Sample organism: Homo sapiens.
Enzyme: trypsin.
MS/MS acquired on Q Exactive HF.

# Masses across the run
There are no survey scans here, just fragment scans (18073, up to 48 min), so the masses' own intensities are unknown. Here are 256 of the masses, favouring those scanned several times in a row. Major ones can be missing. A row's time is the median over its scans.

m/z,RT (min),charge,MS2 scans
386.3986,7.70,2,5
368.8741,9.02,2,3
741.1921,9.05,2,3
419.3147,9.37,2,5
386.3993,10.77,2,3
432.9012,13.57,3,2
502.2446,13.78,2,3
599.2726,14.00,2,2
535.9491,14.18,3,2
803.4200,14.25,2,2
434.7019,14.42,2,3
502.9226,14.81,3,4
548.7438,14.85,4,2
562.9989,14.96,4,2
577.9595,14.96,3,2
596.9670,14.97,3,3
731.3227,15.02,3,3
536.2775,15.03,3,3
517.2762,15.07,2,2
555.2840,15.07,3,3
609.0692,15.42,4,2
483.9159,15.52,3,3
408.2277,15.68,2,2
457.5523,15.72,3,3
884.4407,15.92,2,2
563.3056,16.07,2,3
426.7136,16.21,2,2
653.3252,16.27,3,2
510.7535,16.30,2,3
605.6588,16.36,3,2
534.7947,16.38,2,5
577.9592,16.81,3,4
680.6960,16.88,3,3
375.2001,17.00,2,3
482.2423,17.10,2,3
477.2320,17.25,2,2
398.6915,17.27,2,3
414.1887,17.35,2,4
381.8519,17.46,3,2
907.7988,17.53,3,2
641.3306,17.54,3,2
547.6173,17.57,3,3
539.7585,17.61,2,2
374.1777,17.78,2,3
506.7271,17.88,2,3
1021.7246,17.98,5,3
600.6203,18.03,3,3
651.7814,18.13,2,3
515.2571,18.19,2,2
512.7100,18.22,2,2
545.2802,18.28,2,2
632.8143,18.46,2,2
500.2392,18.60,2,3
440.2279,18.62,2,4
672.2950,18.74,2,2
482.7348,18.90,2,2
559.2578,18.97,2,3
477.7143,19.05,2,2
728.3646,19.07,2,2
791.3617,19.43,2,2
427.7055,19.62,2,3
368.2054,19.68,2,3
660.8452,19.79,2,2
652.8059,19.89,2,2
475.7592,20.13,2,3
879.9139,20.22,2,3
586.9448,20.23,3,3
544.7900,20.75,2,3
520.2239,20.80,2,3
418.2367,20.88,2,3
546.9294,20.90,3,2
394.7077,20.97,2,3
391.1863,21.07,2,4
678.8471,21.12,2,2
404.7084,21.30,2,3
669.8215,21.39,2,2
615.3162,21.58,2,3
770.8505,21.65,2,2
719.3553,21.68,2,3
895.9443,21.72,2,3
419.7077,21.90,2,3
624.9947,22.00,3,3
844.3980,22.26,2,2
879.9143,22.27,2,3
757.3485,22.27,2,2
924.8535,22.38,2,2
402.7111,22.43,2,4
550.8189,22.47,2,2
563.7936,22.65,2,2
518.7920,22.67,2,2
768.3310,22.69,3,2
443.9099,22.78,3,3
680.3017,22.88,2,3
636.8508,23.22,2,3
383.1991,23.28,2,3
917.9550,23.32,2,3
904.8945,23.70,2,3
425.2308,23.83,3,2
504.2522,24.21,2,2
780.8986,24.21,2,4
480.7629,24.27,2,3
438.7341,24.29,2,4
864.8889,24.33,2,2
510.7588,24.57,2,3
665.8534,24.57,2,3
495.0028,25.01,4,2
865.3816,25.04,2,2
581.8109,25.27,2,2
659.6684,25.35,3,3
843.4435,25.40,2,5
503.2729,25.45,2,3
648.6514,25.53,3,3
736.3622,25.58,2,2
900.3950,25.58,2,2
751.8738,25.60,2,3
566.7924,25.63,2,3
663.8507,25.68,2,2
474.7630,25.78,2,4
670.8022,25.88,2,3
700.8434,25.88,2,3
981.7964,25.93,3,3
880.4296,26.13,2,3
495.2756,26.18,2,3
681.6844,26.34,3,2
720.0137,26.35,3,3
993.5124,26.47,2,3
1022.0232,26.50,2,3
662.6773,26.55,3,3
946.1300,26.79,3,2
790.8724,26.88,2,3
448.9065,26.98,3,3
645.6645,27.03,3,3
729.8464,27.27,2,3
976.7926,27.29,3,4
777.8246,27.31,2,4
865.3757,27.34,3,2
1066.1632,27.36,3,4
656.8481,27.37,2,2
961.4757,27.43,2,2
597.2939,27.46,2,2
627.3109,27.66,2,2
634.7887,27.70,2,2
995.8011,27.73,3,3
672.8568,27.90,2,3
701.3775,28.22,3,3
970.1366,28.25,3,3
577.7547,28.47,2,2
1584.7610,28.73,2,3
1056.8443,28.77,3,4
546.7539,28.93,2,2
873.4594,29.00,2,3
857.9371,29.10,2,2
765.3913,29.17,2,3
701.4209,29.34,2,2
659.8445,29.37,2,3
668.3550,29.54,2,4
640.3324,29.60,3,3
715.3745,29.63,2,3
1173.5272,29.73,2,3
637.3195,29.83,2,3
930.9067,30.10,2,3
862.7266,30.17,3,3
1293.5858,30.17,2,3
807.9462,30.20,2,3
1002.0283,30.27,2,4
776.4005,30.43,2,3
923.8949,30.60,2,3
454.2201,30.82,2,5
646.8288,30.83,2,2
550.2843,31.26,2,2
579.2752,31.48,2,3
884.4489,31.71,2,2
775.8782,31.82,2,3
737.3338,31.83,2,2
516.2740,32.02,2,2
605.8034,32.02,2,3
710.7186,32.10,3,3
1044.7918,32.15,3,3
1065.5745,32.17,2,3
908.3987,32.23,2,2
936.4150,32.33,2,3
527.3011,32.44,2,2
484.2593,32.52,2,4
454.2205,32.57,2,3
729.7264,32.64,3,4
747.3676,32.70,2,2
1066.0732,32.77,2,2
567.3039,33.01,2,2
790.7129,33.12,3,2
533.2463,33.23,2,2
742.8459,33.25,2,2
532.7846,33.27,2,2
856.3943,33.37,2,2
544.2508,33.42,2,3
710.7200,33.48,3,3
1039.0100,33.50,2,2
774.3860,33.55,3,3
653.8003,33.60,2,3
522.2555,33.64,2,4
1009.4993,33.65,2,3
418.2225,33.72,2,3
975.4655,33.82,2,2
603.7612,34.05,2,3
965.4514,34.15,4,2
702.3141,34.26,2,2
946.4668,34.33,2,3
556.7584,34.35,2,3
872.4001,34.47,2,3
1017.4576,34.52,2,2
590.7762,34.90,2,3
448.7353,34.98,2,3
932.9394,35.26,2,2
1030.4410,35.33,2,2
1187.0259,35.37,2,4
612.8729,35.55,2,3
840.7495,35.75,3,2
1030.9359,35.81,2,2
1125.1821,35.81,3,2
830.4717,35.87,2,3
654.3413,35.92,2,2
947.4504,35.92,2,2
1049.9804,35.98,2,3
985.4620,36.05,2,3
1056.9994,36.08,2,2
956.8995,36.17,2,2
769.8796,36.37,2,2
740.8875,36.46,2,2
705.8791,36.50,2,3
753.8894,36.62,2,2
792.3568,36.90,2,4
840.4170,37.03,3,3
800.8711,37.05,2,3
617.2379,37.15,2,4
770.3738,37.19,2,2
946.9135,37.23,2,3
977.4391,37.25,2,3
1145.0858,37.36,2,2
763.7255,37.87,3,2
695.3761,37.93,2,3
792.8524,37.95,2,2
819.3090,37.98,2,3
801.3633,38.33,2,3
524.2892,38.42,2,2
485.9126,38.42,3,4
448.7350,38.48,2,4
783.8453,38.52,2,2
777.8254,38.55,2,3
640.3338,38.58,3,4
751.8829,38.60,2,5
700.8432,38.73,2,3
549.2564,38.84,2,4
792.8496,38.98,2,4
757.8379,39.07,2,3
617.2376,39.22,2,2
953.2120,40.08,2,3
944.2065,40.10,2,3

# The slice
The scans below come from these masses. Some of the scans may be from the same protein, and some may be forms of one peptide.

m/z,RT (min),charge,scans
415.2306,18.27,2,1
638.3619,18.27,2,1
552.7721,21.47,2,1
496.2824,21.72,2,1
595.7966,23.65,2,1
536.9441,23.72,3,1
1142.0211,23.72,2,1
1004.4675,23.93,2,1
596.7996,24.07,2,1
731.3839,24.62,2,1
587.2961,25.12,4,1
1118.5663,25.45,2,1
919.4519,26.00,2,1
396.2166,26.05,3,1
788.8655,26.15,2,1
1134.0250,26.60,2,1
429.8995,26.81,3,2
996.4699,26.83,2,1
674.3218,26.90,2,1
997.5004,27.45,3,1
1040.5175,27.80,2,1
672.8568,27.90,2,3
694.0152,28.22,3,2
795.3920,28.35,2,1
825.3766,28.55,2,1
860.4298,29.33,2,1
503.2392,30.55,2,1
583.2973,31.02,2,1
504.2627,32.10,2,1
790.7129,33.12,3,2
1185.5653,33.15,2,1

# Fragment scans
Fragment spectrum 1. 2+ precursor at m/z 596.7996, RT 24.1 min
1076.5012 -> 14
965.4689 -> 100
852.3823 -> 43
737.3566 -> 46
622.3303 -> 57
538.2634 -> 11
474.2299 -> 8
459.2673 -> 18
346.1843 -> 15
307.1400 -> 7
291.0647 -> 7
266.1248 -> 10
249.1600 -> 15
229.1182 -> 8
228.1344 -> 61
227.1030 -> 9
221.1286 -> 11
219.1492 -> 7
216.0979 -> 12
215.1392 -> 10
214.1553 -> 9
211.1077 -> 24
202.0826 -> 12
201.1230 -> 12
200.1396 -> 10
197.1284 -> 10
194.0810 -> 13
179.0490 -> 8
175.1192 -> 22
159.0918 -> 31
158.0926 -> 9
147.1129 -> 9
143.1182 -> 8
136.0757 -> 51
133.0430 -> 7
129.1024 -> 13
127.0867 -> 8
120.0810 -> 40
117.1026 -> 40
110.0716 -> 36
Sequences that fit:
* VQLDDYLNGR | 0.99
From: Gelsolin (GSN, P06396)
Annotation:
y_1	175.1192
y_3	346.1843
y_4	459.2673
y_5	622.3303
y_6	737.3566
y_7	852.3823
y_8	965.4689
b_2	228.1344
y_1-NH3	158.0926
y_8-H2O 2+	474.2299
y_9-NH3	1076.5012
y_9-H2O 2+	538.2634
b_2-NH3	211.1077
a_2	200.1396
int LD-CO	201.1230
int LD	229.1182
imm Y	136.0757

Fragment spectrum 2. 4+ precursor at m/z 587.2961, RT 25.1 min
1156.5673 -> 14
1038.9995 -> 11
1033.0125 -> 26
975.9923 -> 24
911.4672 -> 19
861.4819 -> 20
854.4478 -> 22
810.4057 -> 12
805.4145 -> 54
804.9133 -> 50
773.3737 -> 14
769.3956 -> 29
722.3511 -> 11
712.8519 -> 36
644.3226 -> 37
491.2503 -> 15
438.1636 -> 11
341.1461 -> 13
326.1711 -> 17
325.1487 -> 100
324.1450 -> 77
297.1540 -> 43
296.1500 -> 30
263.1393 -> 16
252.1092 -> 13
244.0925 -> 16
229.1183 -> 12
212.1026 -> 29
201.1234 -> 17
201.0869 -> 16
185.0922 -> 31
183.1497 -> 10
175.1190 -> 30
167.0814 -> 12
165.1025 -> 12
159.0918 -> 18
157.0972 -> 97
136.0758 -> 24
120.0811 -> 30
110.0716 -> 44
Sequences that fit:
* SPPNENVAIHNPFRPWWER | 0.99
From: Alpha-amylase 1A (AMY1A, P0DUB6) (or a close relative)
Annotation:
y_1	175.1190
y_5	773.3737
y_9 2+	644.3226
y_10 2+	712.8519
y_11 2+	769.3956
y_12 2+	804.9133
y_13 2+	854.4478
y_14 2+	911.4672
y_15 2+	975.9923
y_16 2+	1033.0125
b_2	185.0922
y_8-NH3	1156.5673
b_2-H2O	167.0814
a_2	157.0972
int PN	212.1026
int NE	244.0925
int HN	252.1092
int PNE	341.1461
imm H	110.0716
imm F	120.0811
imm W	159.0918
y_12 2+ 13C	805.4145

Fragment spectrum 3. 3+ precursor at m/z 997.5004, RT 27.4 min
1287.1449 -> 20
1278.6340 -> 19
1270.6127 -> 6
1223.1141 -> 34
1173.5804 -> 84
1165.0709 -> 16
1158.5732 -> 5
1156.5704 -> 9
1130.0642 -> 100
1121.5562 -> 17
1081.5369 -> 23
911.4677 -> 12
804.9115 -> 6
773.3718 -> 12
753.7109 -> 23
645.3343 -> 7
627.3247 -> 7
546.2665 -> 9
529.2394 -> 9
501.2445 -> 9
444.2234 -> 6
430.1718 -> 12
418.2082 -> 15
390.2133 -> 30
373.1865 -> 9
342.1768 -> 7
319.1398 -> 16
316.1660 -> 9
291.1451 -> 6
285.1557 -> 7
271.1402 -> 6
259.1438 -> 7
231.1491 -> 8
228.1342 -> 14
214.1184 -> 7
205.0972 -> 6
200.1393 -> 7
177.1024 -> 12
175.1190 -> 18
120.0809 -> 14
Compared with scan 2, the neutral mass is about 644.32 Da heavier. The peaks in common include that scan's y_1, y_5, y_12 2+ and y_14 2+.
Sequences that fit:
* GFGGVQVSPPNENVAIHNPFRPWWER | 0.90
From: Alpha-amylase 1A (AMY1A, P0DUB6) (or a close relative)
Annotation:
y_1	175.1190
y_5	773.3718
y_12 2+	804.9115
y_14 2+	911.4677
y_17 2+	1081.5369
y_18 2+	1130.0642
y_20 2+	1223.1141
y_21 2+	1287.1449
b_2	205.0972
b_4	319.1398
b_5	418.2082
b_6	546.2665
b_7	645.3343
y_8-NH3	1156.5704
y_9-NH3	1270.6127
y_18-NH3 2+	1121.5562
y_19-NH3 2+	1165.0709
y_21-NH3 2+	1278.6340
b_6-NH3	529.2394
b_7-H2O	627.3247
a_2	177.1024
a_4	291.1451
a_5	390.2133
int VQ-CO	200.1393
int NV	214.1184
int VQ	228.1342
int GVQ	285.1557
int GGVQ	342.1768
imm F	120.0809

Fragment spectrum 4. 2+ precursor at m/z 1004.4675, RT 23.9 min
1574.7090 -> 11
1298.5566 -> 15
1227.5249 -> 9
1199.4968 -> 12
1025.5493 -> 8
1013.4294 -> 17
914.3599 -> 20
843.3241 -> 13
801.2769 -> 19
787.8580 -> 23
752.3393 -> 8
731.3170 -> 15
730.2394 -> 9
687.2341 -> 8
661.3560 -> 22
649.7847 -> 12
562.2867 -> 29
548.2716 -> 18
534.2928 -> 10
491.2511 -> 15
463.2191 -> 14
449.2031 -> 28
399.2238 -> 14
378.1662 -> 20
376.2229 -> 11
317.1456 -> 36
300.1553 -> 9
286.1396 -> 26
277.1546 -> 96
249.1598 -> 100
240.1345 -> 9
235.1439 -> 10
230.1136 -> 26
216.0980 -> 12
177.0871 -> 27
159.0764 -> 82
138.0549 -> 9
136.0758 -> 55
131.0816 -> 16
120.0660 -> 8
Sequences that fit:
* IYVDAVINHM(+15.99)C(+57.02)GNAVSAGT | 0.99
From: Alpha-amylase 1A (AMY1A, P0DUB6) (or a close relative)
Annotation:
y_1	120.0660
y_2	177.0871
b_2	277.1546
b_3	376.2229
b_4	491.2511
b_5	562.2867
b_6	661.3560
b_9	1025.5493
b_13 2+	752.3393
b_14	1574.7090
b_14 2+	787.8580
y_2-H2O	159.0764
y_3-H2O	230.1136
y_4-H2O	317.1456
a_2	249.1598
a_5	534.2928
int SAG	216.0980
int VDA	286.1396
int YVD	378.1662
int DAVI	399.2238
int YVDA	449.2031
imm Y	136.0758

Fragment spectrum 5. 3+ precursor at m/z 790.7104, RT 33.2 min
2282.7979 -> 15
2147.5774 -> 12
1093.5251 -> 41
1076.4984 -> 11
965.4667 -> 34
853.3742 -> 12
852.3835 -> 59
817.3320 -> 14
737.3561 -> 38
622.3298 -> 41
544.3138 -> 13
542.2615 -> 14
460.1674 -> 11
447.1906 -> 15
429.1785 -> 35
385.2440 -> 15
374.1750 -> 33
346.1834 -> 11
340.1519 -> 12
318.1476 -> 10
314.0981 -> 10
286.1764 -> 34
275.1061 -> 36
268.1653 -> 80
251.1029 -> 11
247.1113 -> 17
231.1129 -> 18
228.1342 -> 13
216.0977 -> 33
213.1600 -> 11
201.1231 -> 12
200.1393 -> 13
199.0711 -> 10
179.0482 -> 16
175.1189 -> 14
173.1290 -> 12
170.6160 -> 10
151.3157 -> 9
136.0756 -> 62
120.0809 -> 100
Compared with scan 1, the neutral mass is about 1177.52 Da heavier. Recurring here: that scan's y_1, y_3, y_5, y_6, y_7 and y_8.
Sequences that fit:
* SQDESGAAAIFTVQLDDYLNGR | 0.90
From: Gelsolin (GSN, P06396)
Annotation:
y_1	175.1189
y_3	346.1834
y_5	622.3298
y_6	737.3561
y_7	852.3835
y_8	965.4667
y_9	1093.5251
b_2	216.0977
b_4	460.1674
b_9	817.3320
y_9-NH3	1076.4984
b_2-NH3	199.0711
b_3-NH3	314.0981
int TV-CO	173.1290
int VQ-CO	200.1393
int TV	201.1231
int VQ	228.1342
imm F	120.0809
imm Y	136.0756

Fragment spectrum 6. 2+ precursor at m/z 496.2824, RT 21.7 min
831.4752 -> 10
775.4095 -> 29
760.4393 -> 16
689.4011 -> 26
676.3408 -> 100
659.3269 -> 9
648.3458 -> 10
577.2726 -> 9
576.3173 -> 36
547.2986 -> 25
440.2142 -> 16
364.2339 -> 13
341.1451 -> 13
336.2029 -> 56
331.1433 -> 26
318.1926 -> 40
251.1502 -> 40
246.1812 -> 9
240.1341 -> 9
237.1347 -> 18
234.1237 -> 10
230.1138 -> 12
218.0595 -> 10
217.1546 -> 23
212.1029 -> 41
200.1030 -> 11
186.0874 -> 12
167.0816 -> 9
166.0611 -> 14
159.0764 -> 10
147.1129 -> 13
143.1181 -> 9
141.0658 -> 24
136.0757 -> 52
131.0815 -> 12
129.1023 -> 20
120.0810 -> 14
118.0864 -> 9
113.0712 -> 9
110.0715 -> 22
Sequences that fit:
* HVVPNEVVV | 0.99
From: Gelsolin (GSN, P06396)
Annotation:
y_1	118.0864
y_2	217.1546
b_2	237.1347
b_3	336.2029
b_5	547.2986
b_6	676.3408
b_7	775.4095
b_3-H2O	318.1926
a_6	648.3458
int PNE	341.1451
int VPNE	440.2142
imm H	110.0715

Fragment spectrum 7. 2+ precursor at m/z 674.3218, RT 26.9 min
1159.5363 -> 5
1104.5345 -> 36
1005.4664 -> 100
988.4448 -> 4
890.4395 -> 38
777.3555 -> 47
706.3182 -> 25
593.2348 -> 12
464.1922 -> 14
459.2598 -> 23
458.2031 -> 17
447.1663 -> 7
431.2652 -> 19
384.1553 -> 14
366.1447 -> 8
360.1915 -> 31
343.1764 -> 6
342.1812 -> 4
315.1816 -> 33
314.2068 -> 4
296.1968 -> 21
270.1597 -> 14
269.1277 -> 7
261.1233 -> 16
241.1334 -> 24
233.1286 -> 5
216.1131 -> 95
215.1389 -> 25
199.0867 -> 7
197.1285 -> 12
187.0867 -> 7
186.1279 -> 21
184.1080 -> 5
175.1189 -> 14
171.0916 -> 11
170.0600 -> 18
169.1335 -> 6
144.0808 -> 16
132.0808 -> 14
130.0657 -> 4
Sequences that fit:
* (+57.02)-WVDIALEC(+57.02)ER | 0.80
From: Alpha-amylase 1A (AMY1A, P0DUB6) (or a close relative), if the peptide is right
Annotation:
y_1	175.1189
y_3	464.1922
y_4	593.2348
y_5	706.3182
y_6	777.3555
y_7	890.4395
y_8	1005.4664
y_9	1104.5345
b_2	343.1764
b_3	458.2031
y_3-NH3	447.1663
y_8-NH3	988.4448
a_1	216.1131
a_2	315.1816

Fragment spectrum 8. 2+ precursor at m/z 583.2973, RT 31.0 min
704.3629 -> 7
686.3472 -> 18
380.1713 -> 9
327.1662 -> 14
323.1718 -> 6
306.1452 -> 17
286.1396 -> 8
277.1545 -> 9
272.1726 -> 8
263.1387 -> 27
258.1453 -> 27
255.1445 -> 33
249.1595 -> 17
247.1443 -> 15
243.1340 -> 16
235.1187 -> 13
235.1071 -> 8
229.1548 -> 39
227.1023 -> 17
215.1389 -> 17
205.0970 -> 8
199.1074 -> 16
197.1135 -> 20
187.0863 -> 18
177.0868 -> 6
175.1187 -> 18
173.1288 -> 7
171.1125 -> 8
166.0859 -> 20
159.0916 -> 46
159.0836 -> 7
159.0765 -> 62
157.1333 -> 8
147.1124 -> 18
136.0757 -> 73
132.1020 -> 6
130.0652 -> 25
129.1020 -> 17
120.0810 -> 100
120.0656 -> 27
Sequences that fit:
* TPSAAYLWVGT | 0.99
From: Gelsolin (GSN, P06396)
Annotation:
y_1	120.0656
y_2	177.0868
b_2	199.1074
b_3	286.1396
b_7	704.3629
y_2-H2O	159.0765
b_7-H2O	686.3472
a_2	171.1125
a_3	258.1453
int AAY	306.1452
int PSAA	327.1662
imm Y	136.0757
imm W	159.0916

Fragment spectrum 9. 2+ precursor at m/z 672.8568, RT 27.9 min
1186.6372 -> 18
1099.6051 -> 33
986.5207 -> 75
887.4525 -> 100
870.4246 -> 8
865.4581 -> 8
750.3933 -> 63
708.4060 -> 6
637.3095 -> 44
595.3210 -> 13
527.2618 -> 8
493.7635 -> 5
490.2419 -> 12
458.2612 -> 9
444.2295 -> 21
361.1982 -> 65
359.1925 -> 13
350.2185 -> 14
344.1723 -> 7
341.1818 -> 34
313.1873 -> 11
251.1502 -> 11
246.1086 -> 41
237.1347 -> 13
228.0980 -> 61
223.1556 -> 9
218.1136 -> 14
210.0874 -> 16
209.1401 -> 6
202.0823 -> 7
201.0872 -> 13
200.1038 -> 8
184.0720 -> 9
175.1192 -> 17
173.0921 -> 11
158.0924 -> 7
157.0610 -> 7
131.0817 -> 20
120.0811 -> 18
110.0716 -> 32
Sequences that fit:
* (+57.02)-TSIVHLFEWR | 0.90
From: Alpha-amylase 1A (AMY1A, P0DUB6) (or a close relative)
Annotation:
y_1	175.1192
y_2	361.1982
y_3	490.2419
y_4	637.3095
y_5	750.3933
y_6	887.4525
y_6 2+	444.2295
y_7	986.5207
y_7 2+	493.7635
y_8	1099.6051
y_9	1186.6372
b_2	246.1086
b_3	359.1925
b_4	458.2612
b_5	595.3210
b_6	708.4060
y_1-NH3	158.0924
y_2-NH3	344.1723
y_6-NH3	870.4246
b_2-H2O	228.0980
b_3-H2O	341.1818
a_1	131.0817
a_2	218.1136
int VH-CO	209.1401
int HL-CO	223.1556
int VH	237.1347
int HL	251.1502
int IVH	350.2185
int HLFE	527.2618
imm H	110.0716
imm F	120.0811

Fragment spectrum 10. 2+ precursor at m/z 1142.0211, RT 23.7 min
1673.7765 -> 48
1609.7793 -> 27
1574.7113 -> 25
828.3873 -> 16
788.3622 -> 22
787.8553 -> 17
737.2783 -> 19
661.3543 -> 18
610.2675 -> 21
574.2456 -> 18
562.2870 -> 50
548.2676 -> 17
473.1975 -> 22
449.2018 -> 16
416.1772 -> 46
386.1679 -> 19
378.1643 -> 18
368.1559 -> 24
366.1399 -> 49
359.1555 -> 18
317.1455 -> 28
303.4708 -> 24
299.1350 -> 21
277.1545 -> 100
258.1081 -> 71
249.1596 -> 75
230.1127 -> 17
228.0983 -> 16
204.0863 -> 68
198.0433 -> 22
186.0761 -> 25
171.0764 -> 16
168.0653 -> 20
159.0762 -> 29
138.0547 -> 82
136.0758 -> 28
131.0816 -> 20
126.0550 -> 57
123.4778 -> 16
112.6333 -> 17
Against scan 4, the neutral mass is about 275.11 Da heavier. Shared peaks include that scan's b_2, b_5, b_6, b_14 and b_14 2+.
Sequences that fit:
* IYVDAVINHM(+15.99)C(+57.02)GNAVSAGTSST | 0.60
From: Alpha-amylase 1A (AMY1A, P0DUB6) (or a close relative), if the peptide is right
Annotation:
y_7	610.2675
b_2	277.1545
b_5	562.2870
b_6	661.3543
b_14	1574.7113
b_14 2+	787.8553
b_15	1673.7765
b_15-CH4SO	1609.7793
b_15-H2O 2+	828.3873
a_2	249.1596
int AGT	230.1127
int SAGT	317.1455
int YVD	378.1643
int YVDA	449.2018
imm Y	136.0758
b_14 2+ 13C	788.3622

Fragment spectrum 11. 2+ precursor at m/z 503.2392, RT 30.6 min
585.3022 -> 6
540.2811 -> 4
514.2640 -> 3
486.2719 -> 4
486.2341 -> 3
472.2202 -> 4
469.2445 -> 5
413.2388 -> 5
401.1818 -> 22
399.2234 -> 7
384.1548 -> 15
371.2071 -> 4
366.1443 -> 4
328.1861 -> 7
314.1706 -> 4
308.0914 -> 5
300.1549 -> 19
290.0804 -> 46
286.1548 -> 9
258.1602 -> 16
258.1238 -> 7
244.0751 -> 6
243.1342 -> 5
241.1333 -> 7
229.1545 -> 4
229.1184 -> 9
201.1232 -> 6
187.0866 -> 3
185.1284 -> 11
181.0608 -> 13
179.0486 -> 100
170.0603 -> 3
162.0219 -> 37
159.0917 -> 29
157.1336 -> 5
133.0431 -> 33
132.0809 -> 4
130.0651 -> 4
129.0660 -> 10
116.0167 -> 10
Sequences that fit:
* WVDIALEC(+57.02) | 0.99
From: Alpha-amylase 1A (AMY1A, P0DUB6) (or a close relative)
Annotation:
y_1	179.0486
y_2	308.0914
b_2	286.1548
b_3	401.1818
b_4	514.2640
b_5	585.3022
y_2-H2O	290.0804
a_2	258.1602
a_4	486.2719
int IA-CO	157.1336
int IA	185.1284
int DI-CO	201.1232
int DI	229.1184
int LE	243.1342
int DIA	300.1549
int ALE	314.1706
int VDI	328.1861
int VDIA	399.2234
int DIAL	413.2388
imm C(cam)	133.0431
imm W	159.0917

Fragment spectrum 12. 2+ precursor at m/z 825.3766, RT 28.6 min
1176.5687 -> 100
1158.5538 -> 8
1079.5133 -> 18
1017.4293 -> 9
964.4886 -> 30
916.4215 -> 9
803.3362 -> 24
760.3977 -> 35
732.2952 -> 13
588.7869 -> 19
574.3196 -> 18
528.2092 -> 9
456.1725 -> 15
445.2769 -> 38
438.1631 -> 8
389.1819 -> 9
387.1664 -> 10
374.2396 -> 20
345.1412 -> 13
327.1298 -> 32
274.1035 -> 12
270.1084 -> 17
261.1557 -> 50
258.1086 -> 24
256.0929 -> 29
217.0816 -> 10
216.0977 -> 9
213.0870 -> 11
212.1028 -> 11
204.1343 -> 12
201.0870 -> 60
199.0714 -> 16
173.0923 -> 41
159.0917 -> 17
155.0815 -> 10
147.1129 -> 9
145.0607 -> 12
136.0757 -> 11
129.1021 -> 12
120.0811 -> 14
Sequences that fit:
* AEGSEPDGFWEALGGK | 0.99
From: Gelsolin (GSN, P06396)
Annotation:
y_1	147.1129
y_2	204.1343
y_3	261.1557
y_4	374.2396
y_5	445.2769
y_6	574.3196
y_7	760.3977
y_9	964.4886
y_10	1079.5133
y_11	1176.5687
y_11 2+	588.7869
b_2	201.0870
b_3	258.1086
b_4	345.1412
y_1-H2O	129.1021
y_11-H2O	1158.5538
b_4-H2O	327.1298
b_5-H2O	456.1725
a_2	173.0923
int GS	145.0607
int SE-H2O	199.0714
int PD	213.0870
int SE	217.0816
int EGS-H2O	256.0929
int PDG	270.1084
int EGS	274.1035
int WEA	387.1664
int PDGFWE	732.2952
imm F	120.0811
imm W	159.0917

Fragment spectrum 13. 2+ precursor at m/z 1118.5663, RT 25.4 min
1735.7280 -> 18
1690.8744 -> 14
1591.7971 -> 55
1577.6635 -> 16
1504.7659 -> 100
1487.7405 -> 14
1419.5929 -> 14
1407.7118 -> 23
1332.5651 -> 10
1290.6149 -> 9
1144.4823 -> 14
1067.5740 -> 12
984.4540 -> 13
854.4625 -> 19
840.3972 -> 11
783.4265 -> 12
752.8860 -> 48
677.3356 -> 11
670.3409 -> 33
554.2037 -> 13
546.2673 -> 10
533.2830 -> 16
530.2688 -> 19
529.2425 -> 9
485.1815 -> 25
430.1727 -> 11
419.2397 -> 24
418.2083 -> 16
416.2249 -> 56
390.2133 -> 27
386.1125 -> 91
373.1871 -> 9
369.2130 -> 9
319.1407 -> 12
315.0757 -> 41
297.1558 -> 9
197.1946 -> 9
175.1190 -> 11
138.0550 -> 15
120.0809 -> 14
Against scan 3, the neutral mass is about 754.36 Da lighter. Recurring here: that scan's b_4, b_5, b_6 and y_1. Shifted by that mass, divided by the ion's charge: that scan's y_18 2+ to 752.8860 (y_13 2+ here).
Sequences that fit:
* GFGGVQVSPPNENVAIHNPFR | 0.99
From: Alpha-amylase 1A (AMY1A, P0DUB6) (or a close relative)
Annotation:
y_1	175.1190
y_3	419.2397
y_4	533.2830
y_5	670.3409
y_6	783.4265
y_7	854.4625
y_9	1067.5740
y_12	1407.7118
y_13	1504.7659
y_13 2+	752.8860
y_14	1591.7971
y_15	1690.8744
b_4	319.1407
b_5	418.2083
b_6	546.2673
y_13-NH3	1487.7405
b_6-NH3	529.2425
a_5	390.2133
imm F	120.0809

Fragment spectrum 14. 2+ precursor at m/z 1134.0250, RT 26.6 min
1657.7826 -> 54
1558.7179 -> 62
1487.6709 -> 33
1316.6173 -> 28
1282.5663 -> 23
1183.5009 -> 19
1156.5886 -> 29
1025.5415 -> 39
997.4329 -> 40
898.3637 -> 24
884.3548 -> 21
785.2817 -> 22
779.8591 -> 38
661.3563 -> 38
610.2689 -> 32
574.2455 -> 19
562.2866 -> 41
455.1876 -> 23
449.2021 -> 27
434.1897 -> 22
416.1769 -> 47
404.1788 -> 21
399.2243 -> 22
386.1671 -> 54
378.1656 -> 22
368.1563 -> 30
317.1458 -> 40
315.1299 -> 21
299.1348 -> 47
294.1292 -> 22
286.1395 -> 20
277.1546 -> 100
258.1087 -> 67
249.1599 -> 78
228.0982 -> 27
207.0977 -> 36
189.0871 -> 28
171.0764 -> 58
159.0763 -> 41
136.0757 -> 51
Relative to scan 4, the neutral mass is about 259.12 Da heavier. The peaks in common include scan 4's b_2, b_5, b_6 and b_9.
Sequences that fit:
* IYVDAVINHMC(+57.02)GNAVSAGTSST | 0.99
From: Alpha-amylase 1A (AMY1A, P0DUB6) (or a close relative)
Annotation:
y_2	207.0977
y_3	294.1292
y_7	610.2689
b_2	277.1546
b_5	562.2866
b_6	661.3563
b_9	1025.5415
b_10	1156.5886
b_11	1316.6173
b_13	1487.6709
b_14	1558.7179
b_14 2+	779.8591
b_15	1657.7826
y_2-H2O	189.0871
y_5-H2O	434.1897
a_2	249.1599
int SA	159.0763
int VDA	286.1395
int SAGT	317.1458
int YVD	378.1656
int DAVI	399.2243
int YVDA	449.2021
imm Y	136.0757

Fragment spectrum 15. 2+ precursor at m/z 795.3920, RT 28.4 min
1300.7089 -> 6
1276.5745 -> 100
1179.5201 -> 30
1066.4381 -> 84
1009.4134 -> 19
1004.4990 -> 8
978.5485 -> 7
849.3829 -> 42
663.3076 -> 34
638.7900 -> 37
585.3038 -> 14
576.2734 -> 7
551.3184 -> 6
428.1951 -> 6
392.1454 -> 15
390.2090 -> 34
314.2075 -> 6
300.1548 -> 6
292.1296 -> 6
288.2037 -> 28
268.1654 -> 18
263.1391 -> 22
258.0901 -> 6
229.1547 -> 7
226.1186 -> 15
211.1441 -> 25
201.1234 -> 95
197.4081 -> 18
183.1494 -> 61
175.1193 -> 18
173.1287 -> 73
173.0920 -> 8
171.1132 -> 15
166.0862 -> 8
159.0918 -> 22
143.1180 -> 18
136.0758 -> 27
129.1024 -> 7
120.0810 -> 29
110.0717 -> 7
Sequences that fit:
* SLLPLGC(+57.02)WSADSQR | 0.99
From: Acylamino-acid-releasing enzyme (APEH, P13798)
Annotation:
y_1	175.1193
y_3	390.2090
y_5	576.2734
y_6	663.3076
y_7	849.3829
y_8	1009.4134
y_9	1066.4381
y_10	1179.5201
y_11	1276.5745
y_11 2+	638.7900
b_2	201.1234
b_3	314.2075
a_2	173.1287
int LG-CO	143.1180
int LG	171.1132
int LP-CO	183.1494
int LP	211.1441
int PLG	268.1654
int PLGC(+57.02)	428.1951
imm W	159.0918

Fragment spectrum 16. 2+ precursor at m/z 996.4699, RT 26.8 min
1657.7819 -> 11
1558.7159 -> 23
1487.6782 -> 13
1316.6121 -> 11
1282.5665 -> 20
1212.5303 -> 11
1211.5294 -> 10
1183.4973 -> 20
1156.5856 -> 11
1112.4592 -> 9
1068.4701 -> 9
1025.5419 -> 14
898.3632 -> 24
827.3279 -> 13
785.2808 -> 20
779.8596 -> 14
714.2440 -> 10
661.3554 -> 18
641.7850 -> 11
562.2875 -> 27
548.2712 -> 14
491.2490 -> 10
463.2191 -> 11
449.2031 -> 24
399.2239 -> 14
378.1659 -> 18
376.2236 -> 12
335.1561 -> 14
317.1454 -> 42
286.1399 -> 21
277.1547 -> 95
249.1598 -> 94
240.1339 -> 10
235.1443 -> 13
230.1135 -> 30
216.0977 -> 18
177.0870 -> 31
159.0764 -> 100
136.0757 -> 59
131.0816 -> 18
Relative to scan 4, this peptide measures about 16.00 Da lighter. Shared peaks include that scan's b_2, b_3, b_4, b_5, b_6, b_9 and y_2. Shifted by that mass, divided by the ion's charge: that scan's b_14 to 1558.7159, b_14 2+ to 779.8596.
Sequences that fit:
* IYVDAVINHMC(+57.02)GNAVSAGT | 0.99
From: Alpha-amylase 1A (AMY1A, P0DUB6) (or a close relative)
Annotation:
y_2	177.0870
y_4	335.1561
b_2	277.1547
b_3	376.2236
b_4	491.2490
b_5	562.2875
b_6	661.3554
b_9	1025.5419
b_10	1156.5856
b_11	1316.6121
b_13	1487.6782
b_14	1558.7159
b_14 2+	779.8596
b_15	1657.7819
y_2-H2O	159.0764
y_3-H2O	230.1135
y_4-H2O	317.1454
a_2	249.1598
int SAG	216.0977
int VDA	286.1399
int YVD	378.1659
int DAVI	399.2239
int YVDA	449.2031
imm Y	136.0757

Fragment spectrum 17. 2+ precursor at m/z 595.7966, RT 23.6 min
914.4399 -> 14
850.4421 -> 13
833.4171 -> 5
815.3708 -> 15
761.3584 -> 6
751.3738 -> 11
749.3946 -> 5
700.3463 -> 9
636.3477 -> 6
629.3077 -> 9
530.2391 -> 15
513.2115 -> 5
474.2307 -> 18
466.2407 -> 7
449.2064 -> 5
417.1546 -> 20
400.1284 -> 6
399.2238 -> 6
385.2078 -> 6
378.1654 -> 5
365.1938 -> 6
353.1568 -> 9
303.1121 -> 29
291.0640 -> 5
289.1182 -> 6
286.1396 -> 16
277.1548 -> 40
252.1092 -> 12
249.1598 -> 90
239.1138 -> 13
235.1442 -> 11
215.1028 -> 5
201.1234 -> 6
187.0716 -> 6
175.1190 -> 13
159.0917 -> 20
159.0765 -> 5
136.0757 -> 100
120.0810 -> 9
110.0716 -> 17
Sequences that fit:
* IYVDAVINHM(+15.99) | 0.98
From: Alpha-amylase 1A (AMY1A, P0DUB6) (or a close relative)
Annotation:
y_2	303.1121
y_3	417.1546
y_4	530.2391
y_5	629.3077
y_6	700.3463
y_7	815.3708
y_8	914.4399
b_2	277.1548
y_2-CH4SO	239.1138
y_3-CH4SO	353.1568
y_3-NH3	400.1284
y_4-CH4SO	466.2407
y_4-NH3	513.2115
y_6-CH4SO	636.3477
y_7-CH4SO	751.3738
y_8-CH4SO	850.4421
y_8-NH3 2+	449.2064
a_2	249.1598
int DA-CO	159.0765
int DA	187.0716
int VD	215.1028
int NH	252.1092
int VDA	286.1396
int INH	365.1938
int YVD	378.1654
int VDAV	385.2078
int DAVI	399.2238
imm H	110.0716
imm Y	136.0757

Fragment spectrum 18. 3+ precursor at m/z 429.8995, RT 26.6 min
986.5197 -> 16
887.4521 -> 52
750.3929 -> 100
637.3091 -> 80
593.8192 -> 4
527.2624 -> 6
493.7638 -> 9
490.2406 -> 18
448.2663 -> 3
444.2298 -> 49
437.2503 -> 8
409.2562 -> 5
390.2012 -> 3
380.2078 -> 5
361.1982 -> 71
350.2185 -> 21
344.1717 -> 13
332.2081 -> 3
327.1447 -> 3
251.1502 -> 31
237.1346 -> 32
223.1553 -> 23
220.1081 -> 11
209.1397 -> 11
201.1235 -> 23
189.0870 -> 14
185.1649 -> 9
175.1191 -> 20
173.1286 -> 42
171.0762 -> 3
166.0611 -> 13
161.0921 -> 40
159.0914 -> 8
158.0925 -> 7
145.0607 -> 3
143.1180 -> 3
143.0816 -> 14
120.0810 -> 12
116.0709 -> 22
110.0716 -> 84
Relative to scan 9, this peptide measures about 57.02 Da lighter. The peaks in common include that scan's y_2, y_3, y_4, y_5, y_6, y_6 2+, y_7 and y_7 2+. Shifted by that mass: that scan's b_2 to 189.0870.
Sequences that fit:
* TSIVHLFEWR | 0.99
From: Alpha-amylase 1A (AMY1A, P0DUB6) (or a close relative)
Annotation:
y_1	175.1191
y_2	361.1982
y_3	490.2406
y_4	637.3091
y_5	750.3929
y_6	887.4521
y_6 2+	444.2298
y_7	986.5197
y_7 2+	493.7638
y_9 2+	593.8192
b_2	189.0870
y_1-NH3	158.0925
y_2-NH3	344.1717
b_2-H2O	171.0762
a_2	161.0921
int SI-CO	173.1286
int SI	201.1235
int VH-CO	209.1397
int HL-CO	223.1553
int VH	237.1346
int HL	251.1502
int IVH	350.2185
int LFE	390.2012
int SIVH	437.2503
int HLFE	527.2624
imm H	110.0716
imm F	120.0810
imm W	159.0914

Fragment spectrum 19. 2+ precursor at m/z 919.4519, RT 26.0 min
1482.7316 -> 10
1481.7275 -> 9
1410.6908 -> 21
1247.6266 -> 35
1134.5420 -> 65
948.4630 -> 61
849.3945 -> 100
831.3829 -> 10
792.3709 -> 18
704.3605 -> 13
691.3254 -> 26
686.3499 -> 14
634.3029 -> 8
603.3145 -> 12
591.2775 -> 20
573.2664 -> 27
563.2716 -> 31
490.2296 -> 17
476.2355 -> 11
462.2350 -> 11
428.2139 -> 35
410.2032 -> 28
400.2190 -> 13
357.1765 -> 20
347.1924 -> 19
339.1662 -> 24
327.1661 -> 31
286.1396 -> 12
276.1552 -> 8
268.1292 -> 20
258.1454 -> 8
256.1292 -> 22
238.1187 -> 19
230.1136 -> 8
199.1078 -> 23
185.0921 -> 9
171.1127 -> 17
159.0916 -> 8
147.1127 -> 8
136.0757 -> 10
Compared with scan 8, this peptide measures about 672.31 Da heavier. The peaks in common include scan 8's b_2, b_3 and b_7. Moved by the same mass: that scan's y_1 to 792.3709 (y_8 here), y_2 to 849.3945 (y_9 here).
Sequences that fit:
* TPSAAYLWVGTGASEAEK | 0.99
From: Gelsolin (GSN, P06396)
Annotation:
y_1	147.1127
y_2	276.1552
y_3	347.1924
y_4	476.2355
y_5	563.2716
y_6	634.3029
y_7	691.3254
y_8	792.3709
y_9	849.3945
y_10	948.4630
y_11	1134.5420
y_12	1247.6266
y_13	1410.6908
y_14	1481.7275
b_2	199.1078
b_3	286.1396
b_4	357.1765
b_5	428.2139
b_6	591.2775
b_7	704.3605
y_9-H2O	831.3829
b_3-H2O	268.1292
b_4-H2O	339.1662
b_5-H2O	410.2032
b_6-H2O	573.2664
b_7-H2O	686.3499
a_2	171.1127
a_3	258.1454
a_5	400.2190
int PS	185.0921
int SAA	230.1136
int PSA-H2O	238.1187
int PSA	256.1292
int PSAA	327.1661
int PSAAY	490.2296
int PSAAYL	603.3145
imm Y	136.0757
imm W	159.0916
y_14 13C	1482.7316

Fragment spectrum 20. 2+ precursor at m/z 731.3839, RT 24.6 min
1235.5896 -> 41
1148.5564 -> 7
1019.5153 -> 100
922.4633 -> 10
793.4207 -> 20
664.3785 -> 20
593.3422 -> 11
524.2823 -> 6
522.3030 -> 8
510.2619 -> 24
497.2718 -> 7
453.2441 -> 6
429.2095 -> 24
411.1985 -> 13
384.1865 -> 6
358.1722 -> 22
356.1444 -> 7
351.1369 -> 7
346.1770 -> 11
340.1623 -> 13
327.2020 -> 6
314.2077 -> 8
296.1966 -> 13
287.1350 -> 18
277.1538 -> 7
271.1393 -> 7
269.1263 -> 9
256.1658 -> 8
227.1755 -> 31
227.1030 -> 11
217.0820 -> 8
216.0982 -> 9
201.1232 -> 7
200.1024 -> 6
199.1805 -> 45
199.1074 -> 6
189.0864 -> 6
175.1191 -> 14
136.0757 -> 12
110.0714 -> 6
Sequences that fit:
* LLSEPEEAAALYR | 0.99
From: Acylamino-acid-releasing enzyme (APEH, P13798)
Annotation:
y_1	175.1191
y_4	522.3030
y_5	593.3422
y_6	664.3785
y_7	793.4207
y_8	922.4633
y_9	1019.5153
y_9 2+	510.2619
y_10	1148.5564
y_11	1235.5896
b_2	227.1755
b_3	314.2077
b_3-H2O	296.1966
a_2	199.1805
int SE-CO	189.0864
int EP-CO	199.1074
int LS	201.1232
int SE	217.0820
int EP	227.1030
int AAL	256.1658
int LY	277.1538
int AAAL	327.2020
int EPE	356.1444
imm Y	136.0757

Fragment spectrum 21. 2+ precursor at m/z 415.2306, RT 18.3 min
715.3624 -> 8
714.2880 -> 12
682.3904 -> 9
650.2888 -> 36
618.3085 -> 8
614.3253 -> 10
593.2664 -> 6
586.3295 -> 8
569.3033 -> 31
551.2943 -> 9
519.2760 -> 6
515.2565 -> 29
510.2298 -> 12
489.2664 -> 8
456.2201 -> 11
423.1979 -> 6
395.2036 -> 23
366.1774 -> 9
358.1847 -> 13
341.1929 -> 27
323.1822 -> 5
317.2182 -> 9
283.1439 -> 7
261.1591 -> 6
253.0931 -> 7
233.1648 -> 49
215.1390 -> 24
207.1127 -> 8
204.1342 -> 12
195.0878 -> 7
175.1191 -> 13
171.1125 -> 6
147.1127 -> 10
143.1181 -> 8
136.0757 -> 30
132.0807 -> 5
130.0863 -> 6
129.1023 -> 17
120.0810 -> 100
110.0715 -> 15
Sequences that fit:
* FILDHGK | 0.99
From: Gelsolin (GSN, P06396)
Annotation:
y_1	147.1127
y_2	204.1342
y_3	341.1929
y_4	456.2201
y_5	569.3033
y_6	682.3904
b_2	261.1591
b_4	489.2664
y_1-H2O	129.1023
y_1-NH3	130.0863
y_3-H2O	323.1822
y_5-H2O	551.2943
a_2	233.1648
int HG	195.0878
int DH	253.0931
int LDH	366.1774
int LDHG	423.1979
imm H	110.0715
imm F	120.0810

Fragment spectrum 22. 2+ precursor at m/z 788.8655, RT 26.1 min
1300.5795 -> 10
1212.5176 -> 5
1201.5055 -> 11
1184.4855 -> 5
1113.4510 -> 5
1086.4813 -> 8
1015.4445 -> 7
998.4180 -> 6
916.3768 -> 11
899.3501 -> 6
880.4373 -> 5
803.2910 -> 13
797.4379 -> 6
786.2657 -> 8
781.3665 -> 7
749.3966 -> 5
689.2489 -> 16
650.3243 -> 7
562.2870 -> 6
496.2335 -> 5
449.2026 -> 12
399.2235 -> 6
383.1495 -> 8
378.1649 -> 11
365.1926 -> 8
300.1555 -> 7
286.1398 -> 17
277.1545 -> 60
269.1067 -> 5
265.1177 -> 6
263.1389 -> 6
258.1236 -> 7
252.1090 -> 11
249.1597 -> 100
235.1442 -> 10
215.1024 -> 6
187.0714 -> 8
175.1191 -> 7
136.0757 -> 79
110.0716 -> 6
Compared with scan 17, this peptide measures about 386.14 Da heavier. Shared peaks include scan 17's b_2. Moved by the same mass: that scan's y_2 to 689.2489 (y_6 here), y_3 to 803.2910 (y_7 here), y_4 to 916.3768 (y_8 here), y_5 to 1015.4445 (y_9 here), y_6 to 1086.4813 (y_10 here).
Sequences that fit:
* IYVDAVINHMC(+57.02)GNA | 0.99
From: Alpha-amylase 1A (AMY1A, P0DUB6) (or a close relative)
Annotation:
y_6	689.2489
y_7	803.2910
y_8	916.3768
y_9	1015.4445
y_10	1086.4813
y_11	1201.5055
y_12	1300.5795
b_2	277.1545
b_5	562.2870
y_2-NH3	187.0714
y_7-NH3	786.2657
y_8-NH3	899.3501
y_9-NH3	998.4180
y_11-NH3	1184.4855
a_2	249.1597
int VD	215.1024
int YV-CO	235.1442
int NH	252.1090
int YV	263.1389
int HM	269.1067
int VDA	286.1398
int INH	365.1926
int YVD	378.1649
int NHM	383.1495
int DAVI	399.2235
int YVDA	449.2026
int INHM	496.2335
imm H	110.0716
imm Y	136.0757

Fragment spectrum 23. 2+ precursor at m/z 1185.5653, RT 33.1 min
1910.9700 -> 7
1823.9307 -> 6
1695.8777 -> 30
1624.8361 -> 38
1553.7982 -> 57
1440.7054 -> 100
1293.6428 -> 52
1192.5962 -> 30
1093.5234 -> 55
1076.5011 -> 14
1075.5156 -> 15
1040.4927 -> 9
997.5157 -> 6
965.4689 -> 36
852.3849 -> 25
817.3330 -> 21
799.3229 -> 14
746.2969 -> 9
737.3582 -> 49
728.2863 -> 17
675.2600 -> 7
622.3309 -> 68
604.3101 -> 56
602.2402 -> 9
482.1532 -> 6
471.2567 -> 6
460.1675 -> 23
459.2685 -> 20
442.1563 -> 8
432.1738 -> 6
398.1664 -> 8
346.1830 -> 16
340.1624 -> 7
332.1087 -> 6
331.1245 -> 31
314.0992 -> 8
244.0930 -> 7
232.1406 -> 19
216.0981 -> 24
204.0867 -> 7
Same neutral mass as scan 5, at another charge and at about the same time. The peaks in common include scan 5's b_4, b_9, y_3, y_5, y_6, y_7, y_8 and y_9.
Sequences that fit:
* SQDESGAAAIFTVQLDDYLNGR | 0.99
From: Gelsolin (GSN, P06396)
Annotation:
y_2	232.1406
y_3	346.1830
y_4	459.2685
y_5	622.3309
y_6	737.3582
y_7	852.3849
y_8	965.4689
y_9	1093.5234
y_10	1192.5962
y_11	1293.6428
y_12	1440.7054
y_13	1553.7982
y_14	1624.8361
y_15	1695.8777
y_17	1823.9307
y_18	1910.9700
b_2	216.0981
b_3	331.1245
b_4	460.1675
b_7	675.2600
b_8	746.2969
b_9	817.3330
y_9-H2O	1075.5156
y_9-NH3	1076.5011
b_3-NH3	314.0992
b_4-H2O	442.1563
b_8-H2O	728.2863
b_9-H2O	799.3229
a_4	432.1738
int QD	244.0930
int DES	332.1087

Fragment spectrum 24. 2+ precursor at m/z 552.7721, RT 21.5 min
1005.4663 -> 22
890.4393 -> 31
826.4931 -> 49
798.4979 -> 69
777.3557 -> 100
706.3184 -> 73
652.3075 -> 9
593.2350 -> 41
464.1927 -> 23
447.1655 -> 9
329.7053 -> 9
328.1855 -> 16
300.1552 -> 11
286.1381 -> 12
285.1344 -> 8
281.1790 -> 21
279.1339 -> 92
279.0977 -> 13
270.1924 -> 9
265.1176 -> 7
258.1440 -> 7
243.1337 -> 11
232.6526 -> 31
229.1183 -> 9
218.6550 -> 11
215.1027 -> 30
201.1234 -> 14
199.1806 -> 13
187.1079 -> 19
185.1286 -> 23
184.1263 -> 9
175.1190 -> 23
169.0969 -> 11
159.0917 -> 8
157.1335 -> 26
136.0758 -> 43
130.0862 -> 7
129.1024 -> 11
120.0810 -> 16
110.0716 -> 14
Sequences that fit:
* VDIALEC(+57.02)ER | 0.99
From: Alpha-amylase 1A (AMY1A, P0DUB6) (or a close relative)
Annotation:
y_1	175.1190
y_3	464.1927
y_4	593.2350
y_5	706.3184
y_6	777.3557
y_7	890.4393
y_8	1005.4663
b_2	215.1027
b_3	328.1855
y_3-NH3	447.1655
a_2	187.1079
int IA-CO	157.1335
int IA	185.1286
int DI-CO	201.1234
int DI	229.1183
int LE	243.1337
int DIA	300.1552

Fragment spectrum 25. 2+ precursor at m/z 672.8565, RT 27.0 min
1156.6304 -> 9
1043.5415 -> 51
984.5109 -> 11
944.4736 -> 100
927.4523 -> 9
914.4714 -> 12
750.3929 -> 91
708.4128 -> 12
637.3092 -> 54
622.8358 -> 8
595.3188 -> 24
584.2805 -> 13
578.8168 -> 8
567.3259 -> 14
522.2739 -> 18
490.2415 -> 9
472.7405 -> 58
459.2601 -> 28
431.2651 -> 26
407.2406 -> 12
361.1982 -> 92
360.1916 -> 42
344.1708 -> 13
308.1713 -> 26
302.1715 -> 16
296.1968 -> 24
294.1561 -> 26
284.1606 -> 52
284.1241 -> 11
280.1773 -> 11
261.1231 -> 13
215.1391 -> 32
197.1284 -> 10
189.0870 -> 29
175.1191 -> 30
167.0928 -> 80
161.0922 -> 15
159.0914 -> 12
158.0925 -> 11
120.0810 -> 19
Same precursor as scan 9. A modification may sit on another residue here, which would move the fragments between the two sites. Shared peaks include scan 9's b_5, y_1, y_2, y_3, y_4 and y_5.
Sequences that fit:
* TSIVH(+57.02)LFEWR | 0.90
From: Alpha-amylase 1A (AMY1A, P0DUB6) (or a close relative)
Annotation:
y_1	175.1191
y_2	361.1982
y_3	490.2415
y_4	637.3092
y_5	750.3929
y_6	944.4736
y_6 2+	472.7405
y_7	1043.5415
y_7 2+	522.2739
y_8	1156.6304
y_8 2+	578.8168
b_2	189.0870
b_3	302.1715
b_5	595.3188
b_8	984.5109
y_1-NH3	158.0925
y_2-NH3	344.1708
y_6-NH3	927.4523
b_3-H2O	284.1606
a_2	161.0922
a_5	567.3259
int H(+57.02)L-CO	280.1773
int VH(+57.02)	294.1561
int H(+57.02)L	308.1713
int IVH(+57.02)	407.2406
int H(+57.02)LFE	584.2805
imm F	120.0810
imm W	159.0914

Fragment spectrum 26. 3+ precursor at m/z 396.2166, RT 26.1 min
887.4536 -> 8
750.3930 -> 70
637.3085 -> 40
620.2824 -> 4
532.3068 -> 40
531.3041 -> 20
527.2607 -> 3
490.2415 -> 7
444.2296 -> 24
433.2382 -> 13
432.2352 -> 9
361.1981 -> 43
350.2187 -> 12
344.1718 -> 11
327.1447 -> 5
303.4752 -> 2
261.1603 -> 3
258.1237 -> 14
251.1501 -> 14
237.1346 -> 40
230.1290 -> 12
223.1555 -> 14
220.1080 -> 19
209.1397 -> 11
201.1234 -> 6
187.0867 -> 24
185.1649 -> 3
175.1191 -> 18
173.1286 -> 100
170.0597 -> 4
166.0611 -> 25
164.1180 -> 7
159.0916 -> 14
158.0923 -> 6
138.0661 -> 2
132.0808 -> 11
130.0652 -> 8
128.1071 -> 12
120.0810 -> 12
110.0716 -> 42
Against scan 18, this peptide measures about 101.05 Da lighter. Shared peaks include that scan's y_1, y_2, y_3, y_4, y_5, y_6 and y_6 2+.
Sequences that fit:
* SIVHLFEWR | 0.99
From: Alpha-amylase 1A (AMY1A, P0DUB6) (or a close relative)
Annotation:
y_1	175.1191
y_2	361.1981
y_3	490.2415
y_4	637.3085
y_5	750.3930
y_6	887.4536
y_6 2+	444.2296
b_2	201.1234
y_1-NH3	158.0923
y_2-NH3	344.1718
y_4-NH3	620.2824
a_2	173.1286
int VH-CO	209.1397
int HL-CO	223.1555
int VH	237.1346
int HL	251.1501
int LF	261.1603
int IVH	350.2187
int HLFE	527.2607
imm H	110.0716
imm F	120.0810
imm W	159.0916

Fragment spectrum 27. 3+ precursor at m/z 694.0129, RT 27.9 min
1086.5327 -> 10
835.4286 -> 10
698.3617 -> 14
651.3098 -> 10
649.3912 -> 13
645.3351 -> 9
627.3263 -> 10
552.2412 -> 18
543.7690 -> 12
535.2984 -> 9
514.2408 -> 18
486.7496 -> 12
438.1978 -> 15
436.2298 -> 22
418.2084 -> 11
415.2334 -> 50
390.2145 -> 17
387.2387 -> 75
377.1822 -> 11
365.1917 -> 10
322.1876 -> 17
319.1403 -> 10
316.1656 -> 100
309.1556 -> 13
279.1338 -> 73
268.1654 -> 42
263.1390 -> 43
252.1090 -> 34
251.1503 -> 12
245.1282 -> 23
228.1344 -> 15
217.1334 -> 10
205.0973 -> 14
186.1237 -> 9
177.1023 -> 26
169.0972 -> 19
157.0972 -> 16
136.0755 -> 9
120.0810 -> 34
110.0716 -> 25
Compared with scan 13, the neutral mass is about 156.10 Da lighter. Recurring here: scan 13's b_4 and b_5. Moved by the same mass: scan 13's y_3 to 263.1390 (y_2 here), y_4 to 377.1822 (y_3 here), y_5 to 514.2408 (y_4 here), y_6 to 627.3263 (y_5 here), y_7 to 698.3617 (y_6 here).
Sequences that fit:
* GFGGVQVSPPNENVAIHNPF | 0.90
From: Alpha-amylase 1A (AMY1A, P0DUB6) (or a close relative)
Annotation:
y_2	263.1390
y_3	377.1822
y_4	514.2408
y_5	627.3263
y_6	698.3617
b_2	205.0973
b_4	319.1403
b_5	418.2084
b_7	645.3351
y_2-H2O	245.1282
a_2	177.1023
a_5	390.2145
int PPN	309.1556
int AIH	322.1876
int IHN	365.1917
int AIHN	436.2298
int PPNE	438.1978
int PPNEN	552.2412
int PPNENV	651.3098
imm H	110.0716
imm F	120.0810

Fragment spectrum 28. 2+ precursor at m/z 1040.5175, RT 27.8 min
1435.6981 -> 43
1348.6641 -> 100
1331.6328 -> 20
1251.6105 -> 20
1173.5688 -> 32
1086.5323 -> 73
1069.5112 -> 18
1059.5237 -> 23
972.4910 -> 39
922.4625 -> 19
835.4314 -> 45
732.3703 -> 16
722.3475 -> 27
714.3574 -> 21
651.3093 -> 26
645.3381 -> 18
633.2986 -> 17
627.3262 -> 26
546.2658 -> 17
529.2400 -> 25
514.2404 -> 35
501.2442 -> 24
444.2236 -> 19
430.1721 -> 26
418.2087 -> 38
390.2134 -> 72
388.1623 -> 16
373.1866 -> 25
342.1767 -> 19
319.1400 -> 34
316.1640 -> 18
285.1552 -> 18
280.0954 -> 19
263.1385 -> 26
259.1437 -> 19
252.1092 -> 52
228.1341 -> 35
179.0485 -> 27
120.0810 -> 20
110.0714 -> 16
The same neutral mass as scan 27, in a different charge state and at about the same time. Recurring here: that scan's b_4, b_5, b_7, y_2, y_4 and y_5.
Sequences that fit:
* GFGGVQVSPPNENVAIHNPF | 0.90
From: Alpha-amylase 1A (AMY1A, P0DUB6) (or a close relative)
Annotation:
y_2	263.1385
y_4	514.2404
y_5	627.3262
y_11	1251.6105
y_12	1348.6641
y_13	1435.6981
b_4	319.1400
b_5	418.2087
b_6	546.2658
b_7	645.3381
b_8	732.3703
y_12-NH3	1331.6328
b_6-NH3	529.2400
b_8-H2O	714.3574
a_5	390.2134
int VQ	228.1341
int HN	252.1092
int GVQ	285.1552
int GGVQ	342.1767
int PPNENV	651.3093
imm H	110.0714
imm F	120.0810

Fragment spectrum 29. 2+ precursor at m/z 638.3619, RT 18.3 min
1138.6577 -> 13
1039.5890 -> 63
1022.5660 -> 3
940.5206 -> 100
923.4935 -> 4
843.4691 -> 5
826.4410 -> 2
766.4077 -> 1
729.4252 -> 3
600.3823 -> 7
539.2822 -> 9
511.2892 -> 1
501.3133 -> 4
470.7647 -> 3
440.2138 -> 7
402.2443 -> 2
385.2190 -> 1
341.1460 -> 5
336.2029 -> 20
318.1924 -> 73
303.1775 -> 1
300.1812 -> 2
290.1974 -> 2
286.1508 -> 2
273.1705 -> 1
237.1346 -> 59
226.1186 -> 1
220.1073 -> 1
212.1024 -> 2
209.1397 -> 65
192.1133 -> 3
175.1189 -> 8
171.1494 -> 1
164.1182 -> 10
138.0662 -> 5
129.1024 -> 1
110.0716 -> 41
Relative to scan 6, this peptide measures about 284.16 Da heavier. The peaks in common include that scan's b_2 and b_3. Shifted by that mass: that scan's y_1 to 402.2443 (y_3 here), y_2 to 501.3133 (y_4 here).
Sequences that fit:
* HVVPNEVVVQR | 0.99
From: Gelsolin (GSN, P06396)
Annotation:
y_1	175.1189
y_2	303.1775
y_3	402.2443
y_4	501.3133
y_5	600.3823
y_6	729.4252
y_7	843.4691
y_8	940.5206
y_8 2+	470.7647
y_9	1039.5890
y_10	1138.6577
b_2	237.1346
b_3	336.2029
y_2-NH3	286.1508
y_3-NH3	385.2190
y_7-NH3	826.4410
y_8-NH3	923.4935
y_9-NH3	1022.5660
y_9-H2O 2+	511.2892
b_3-H2O	318.1924
a_2	209.1397
int PN	212.1024
int PNE	341.1460
int VPNE	440.2138
int PNEVV	539.2822
imm H	110.0716

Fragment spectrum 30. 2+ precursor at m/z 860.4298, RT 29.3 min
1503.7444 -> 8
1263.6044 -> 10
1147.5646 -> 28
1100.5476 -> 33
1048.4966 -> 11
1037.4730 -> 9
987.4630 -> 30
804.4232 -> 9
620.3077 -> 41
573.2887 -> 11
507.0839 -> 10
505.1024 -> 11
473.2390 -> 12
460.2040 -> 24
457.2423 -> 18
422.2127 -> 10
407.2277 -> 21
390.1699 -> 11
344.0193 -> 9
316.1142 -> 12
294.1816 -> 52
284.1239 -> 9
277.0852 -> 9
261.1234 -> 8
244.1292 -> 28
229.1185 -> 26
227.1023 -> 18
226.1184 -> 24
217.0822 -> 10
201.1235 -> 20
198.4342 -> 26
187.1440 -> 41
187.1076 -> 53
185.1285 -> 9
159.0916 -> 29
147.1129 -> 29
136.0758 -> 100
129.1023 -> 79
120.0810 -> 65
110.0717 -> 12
Sequences that fit:
* KDTDIVDEAIYYFK | 0.99
From: Actin-related protein 2/3 complex subunit 3 (ARPC3, O15145)
Annotation:
y_1	147.1129
y_2	294.1816
y_3	457.2423
y_4	620.3077
y_6	804.4232
y_8	1048.4966
y_9	1147.5646
b_2	244.1292
b_4	460.2040
b_5	573.2887
b_9	987.4630
b_10	1100.5476
b_11	1263.6044
y_1-H2O	129.1023
b_2-H2O	226.1184
b_2-NH3	227.1023
int AI	185.1285
int DI-CO	201.1235
int DT	217.0822
int DI	229.1185
int DEA	316.1142
imm F	120.0810
imm Y	136.0758

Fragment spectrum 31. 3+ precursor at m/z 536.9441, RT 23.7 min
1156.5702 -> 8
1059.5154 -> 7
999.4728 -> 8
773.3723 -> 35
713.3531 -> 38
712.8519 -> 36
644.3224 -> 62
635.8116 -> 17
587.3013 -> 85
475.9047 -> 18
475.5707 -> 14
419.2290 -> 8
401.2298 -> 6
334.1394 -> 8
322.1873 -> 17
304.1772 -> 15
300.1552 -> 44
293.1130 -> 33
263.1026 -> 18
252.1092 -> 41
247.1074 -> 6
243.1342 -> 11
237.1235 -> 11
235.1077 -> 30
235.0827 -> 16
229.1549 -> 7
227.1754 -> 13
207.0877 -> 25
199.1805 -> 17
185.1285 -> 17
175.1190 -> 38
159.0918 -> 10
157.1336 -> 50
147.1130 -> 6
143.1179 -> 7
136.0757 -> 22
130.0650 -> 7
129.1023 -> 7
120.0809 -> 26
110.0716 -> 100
Against scan 2, this peptide measures about 737.34 Da lighter. The peaks in common include that scan's y_1, y_5, y_9 2+ and y_10 2+.
Sequences that fit:
* AIHNPFRPWWER | 0.90
From: Alpha-amylase 1A (AMY1A, P0DUB6) (or a close relative)
Annotation:
y_1	175.1190
y_5	773.3723
y_8 2+	587.3013
y_9 2+	644.3224
y_10 2+	712.8519
y_10 3+	475.5707
b_2	185.1285
b_3	322.1873
y_7-NH3	1059.5154
y_8-NH3	1156.5702
y_9-NH3 2+	635.8116
b_3-H2O	304.1772
a_2	157.1336
int HN	252.1092
int PFR	401.2298
imm H	110.0716
imm F	120.0809
imm W	159.0918
y_10 3+ 13C	475.9047
y_10 2+ 13C	713.3531

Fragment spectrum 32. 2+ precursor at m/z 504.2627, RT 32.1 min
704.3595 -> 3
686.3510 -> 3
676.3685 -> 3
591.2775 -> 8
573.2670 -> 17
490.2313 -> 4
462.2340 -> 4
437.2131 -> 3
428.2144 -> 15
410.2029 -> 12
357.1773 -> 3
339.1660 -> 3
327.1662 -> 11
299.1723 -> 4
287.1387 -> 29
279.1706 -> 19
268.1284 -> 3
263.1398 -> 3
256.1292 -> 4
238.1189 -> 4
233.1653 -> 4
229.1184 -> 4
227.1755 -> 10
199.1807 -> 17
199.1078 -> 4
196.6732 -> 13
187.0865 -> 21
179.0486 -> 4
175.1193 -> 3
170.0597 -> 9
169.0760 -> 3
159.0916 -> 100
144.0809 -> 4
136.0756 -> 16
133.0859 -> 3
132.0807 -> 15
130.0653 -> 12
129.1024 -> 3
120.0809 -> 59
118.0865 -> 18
Against scan 19, the neutral mass is about 830.38 Da lighter. The peaks in common include scan 19's b_2, b_4, b_5, b_6 and b_7. Shifted by that mass: scan 19's y_10 to 118.0865 (y_1 here).
Sequences that fit:
* TPSAAYLWV | 0.99
From: Gelsolin (GSN, P06396)
Annotation:
y_1	118.0865
b_2	199.1078
b_4	357.1773
b_5	428.2144
b_6	591.2775
b_7	704.3595
b_3-H2O	268.1284
b_4-H2O	339.1660
b_5-H2O	410.2029
b_6-H2O	573.2670
b_7-H2O	686.3510
a_7	676.3685
int PSA-H2O	238.1189
int PSA	256.1292
int PSAA	327.1662
int PSAAY	490.2313
imm Y	136.0756
imm W	159.0916

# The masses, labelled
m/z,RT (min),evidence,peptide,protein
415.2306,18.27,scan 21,FILDHGK,GSN
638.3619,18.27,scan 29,HVVPNEVVVQR,GSN
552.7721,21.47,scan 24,VDIALEC(+57.02)ER,AMY1A (or a close relative)
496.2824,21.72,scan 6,HVVPNEVVV,GSN
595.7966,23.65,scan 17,IYVDAVINHM(+15.99),AMY1A (or a close relative)
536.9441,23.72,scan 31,AIHNPFRPWWER,AMY1A (or a close relative)
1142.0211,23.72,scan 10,IYVDAVINHM(+15.99)C(+57.02)GNAVSAGTSST (uncertain),"AMY1A (or a close relative), if the peptide is right"
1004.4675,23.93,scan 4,IYVDAVINHM(+15.99)C(+57.02)GNAVSAGT,AMY1A (or a close relative)
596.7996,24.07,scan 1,VQLDDYLNGR,GSN
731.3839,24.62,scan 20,LLSEPEEAAALYR,APEH
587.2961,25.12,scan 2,SPPNENVAIHNPFRPWWER,AMY1A (or a close relative)
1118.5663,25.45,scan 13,GFGGVQVSPPNENVAIHNPFR,AMY1A (or a close relative)
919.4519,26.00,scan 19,TPSAAYLWVGTGASEAEK,GSN
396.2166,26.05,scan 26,SIVHLFEWR,AMY1A (or a close relative)
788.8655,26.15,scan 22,IYVDAVINHMC(+57.02)GNA,AMY1A (or a close relative)
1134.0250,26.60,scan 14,IYVDAVINHMC(+57.02)GNAVSAGTSST,AMY1A (or a close relative)
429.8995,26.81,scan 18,TSIVHLFEWR,AMY1A (or a close relative)
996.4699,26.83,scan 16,IYVDAVINHMC(+57.02)GNAVSAGT,AMY1A (or a close relative)
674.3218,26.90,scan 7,(+57.02)-WVDIALEC(+57.02)ER (uncertain),"AMY1A (or a close relative), if the peptide is right"
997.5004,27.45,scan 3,GFGGVQVSPPNENVAIHNPFRPWWER,AMY1A (or a close relative)
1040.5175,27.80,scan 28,GFGGVQVSPPNENVAIHNPF,AMY1A (or a close relative)
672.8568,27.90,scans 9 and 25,TSIVH(+57.02)LFEWR,AMY1A (or a close relative)
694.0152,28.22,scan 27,GFGGVQVSPPNENVAIHNPF,AMY1A (or a close relative)
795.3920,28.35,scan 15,SLLPLGC(+57.02)WSADSQR,APEH
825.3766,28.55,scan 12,AEGSEPDGFWEALGGK,GSN
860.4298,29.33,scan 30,KDTDIVDEAIYYFK,ARPC3
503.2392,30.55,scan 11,WVDIALEC(+57.02),AMY1A (or a close relative)
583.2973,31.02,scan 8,TPSAAYLWVGT,GSN
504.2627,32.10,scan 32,TPSAAYLWV,GSN
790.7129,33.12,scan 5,SQDESGAAAIFTVQLDDYLNGR,GSN
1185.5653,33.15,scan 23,SQDESGAAAIFTVQLDDYLNGR,GSN

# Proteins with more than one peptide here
- Scans 1, 5, 6, 8, 12, 19, 21, 23, 29 and 32: 9 peptides of Gelsolin (GSN, P06396). These scans cover residues 121-142, 178-188, 332-338, 598-615 and 633-648 of its 782 residues.
- Scans 2, 3, 4, 9, 11, 13, 14, 16, 17, 18, 22, 24, 25, 26, 27, 28 and 31: 13 peptides of Alpha-amylase 1A (AMY1A, P0DUB6). These scans cover residues 26-45, 51-76 and 108-129 of its 511 residues. Each could also come from a close relative. Scans 7 and 10 may belong here too.
- Scans 15 and 20: 2 peptides of Acylamino-acid-releasing enzyme (APEH, P13798). These scans cover residues 6-18 and 362-375 of its 732 residues.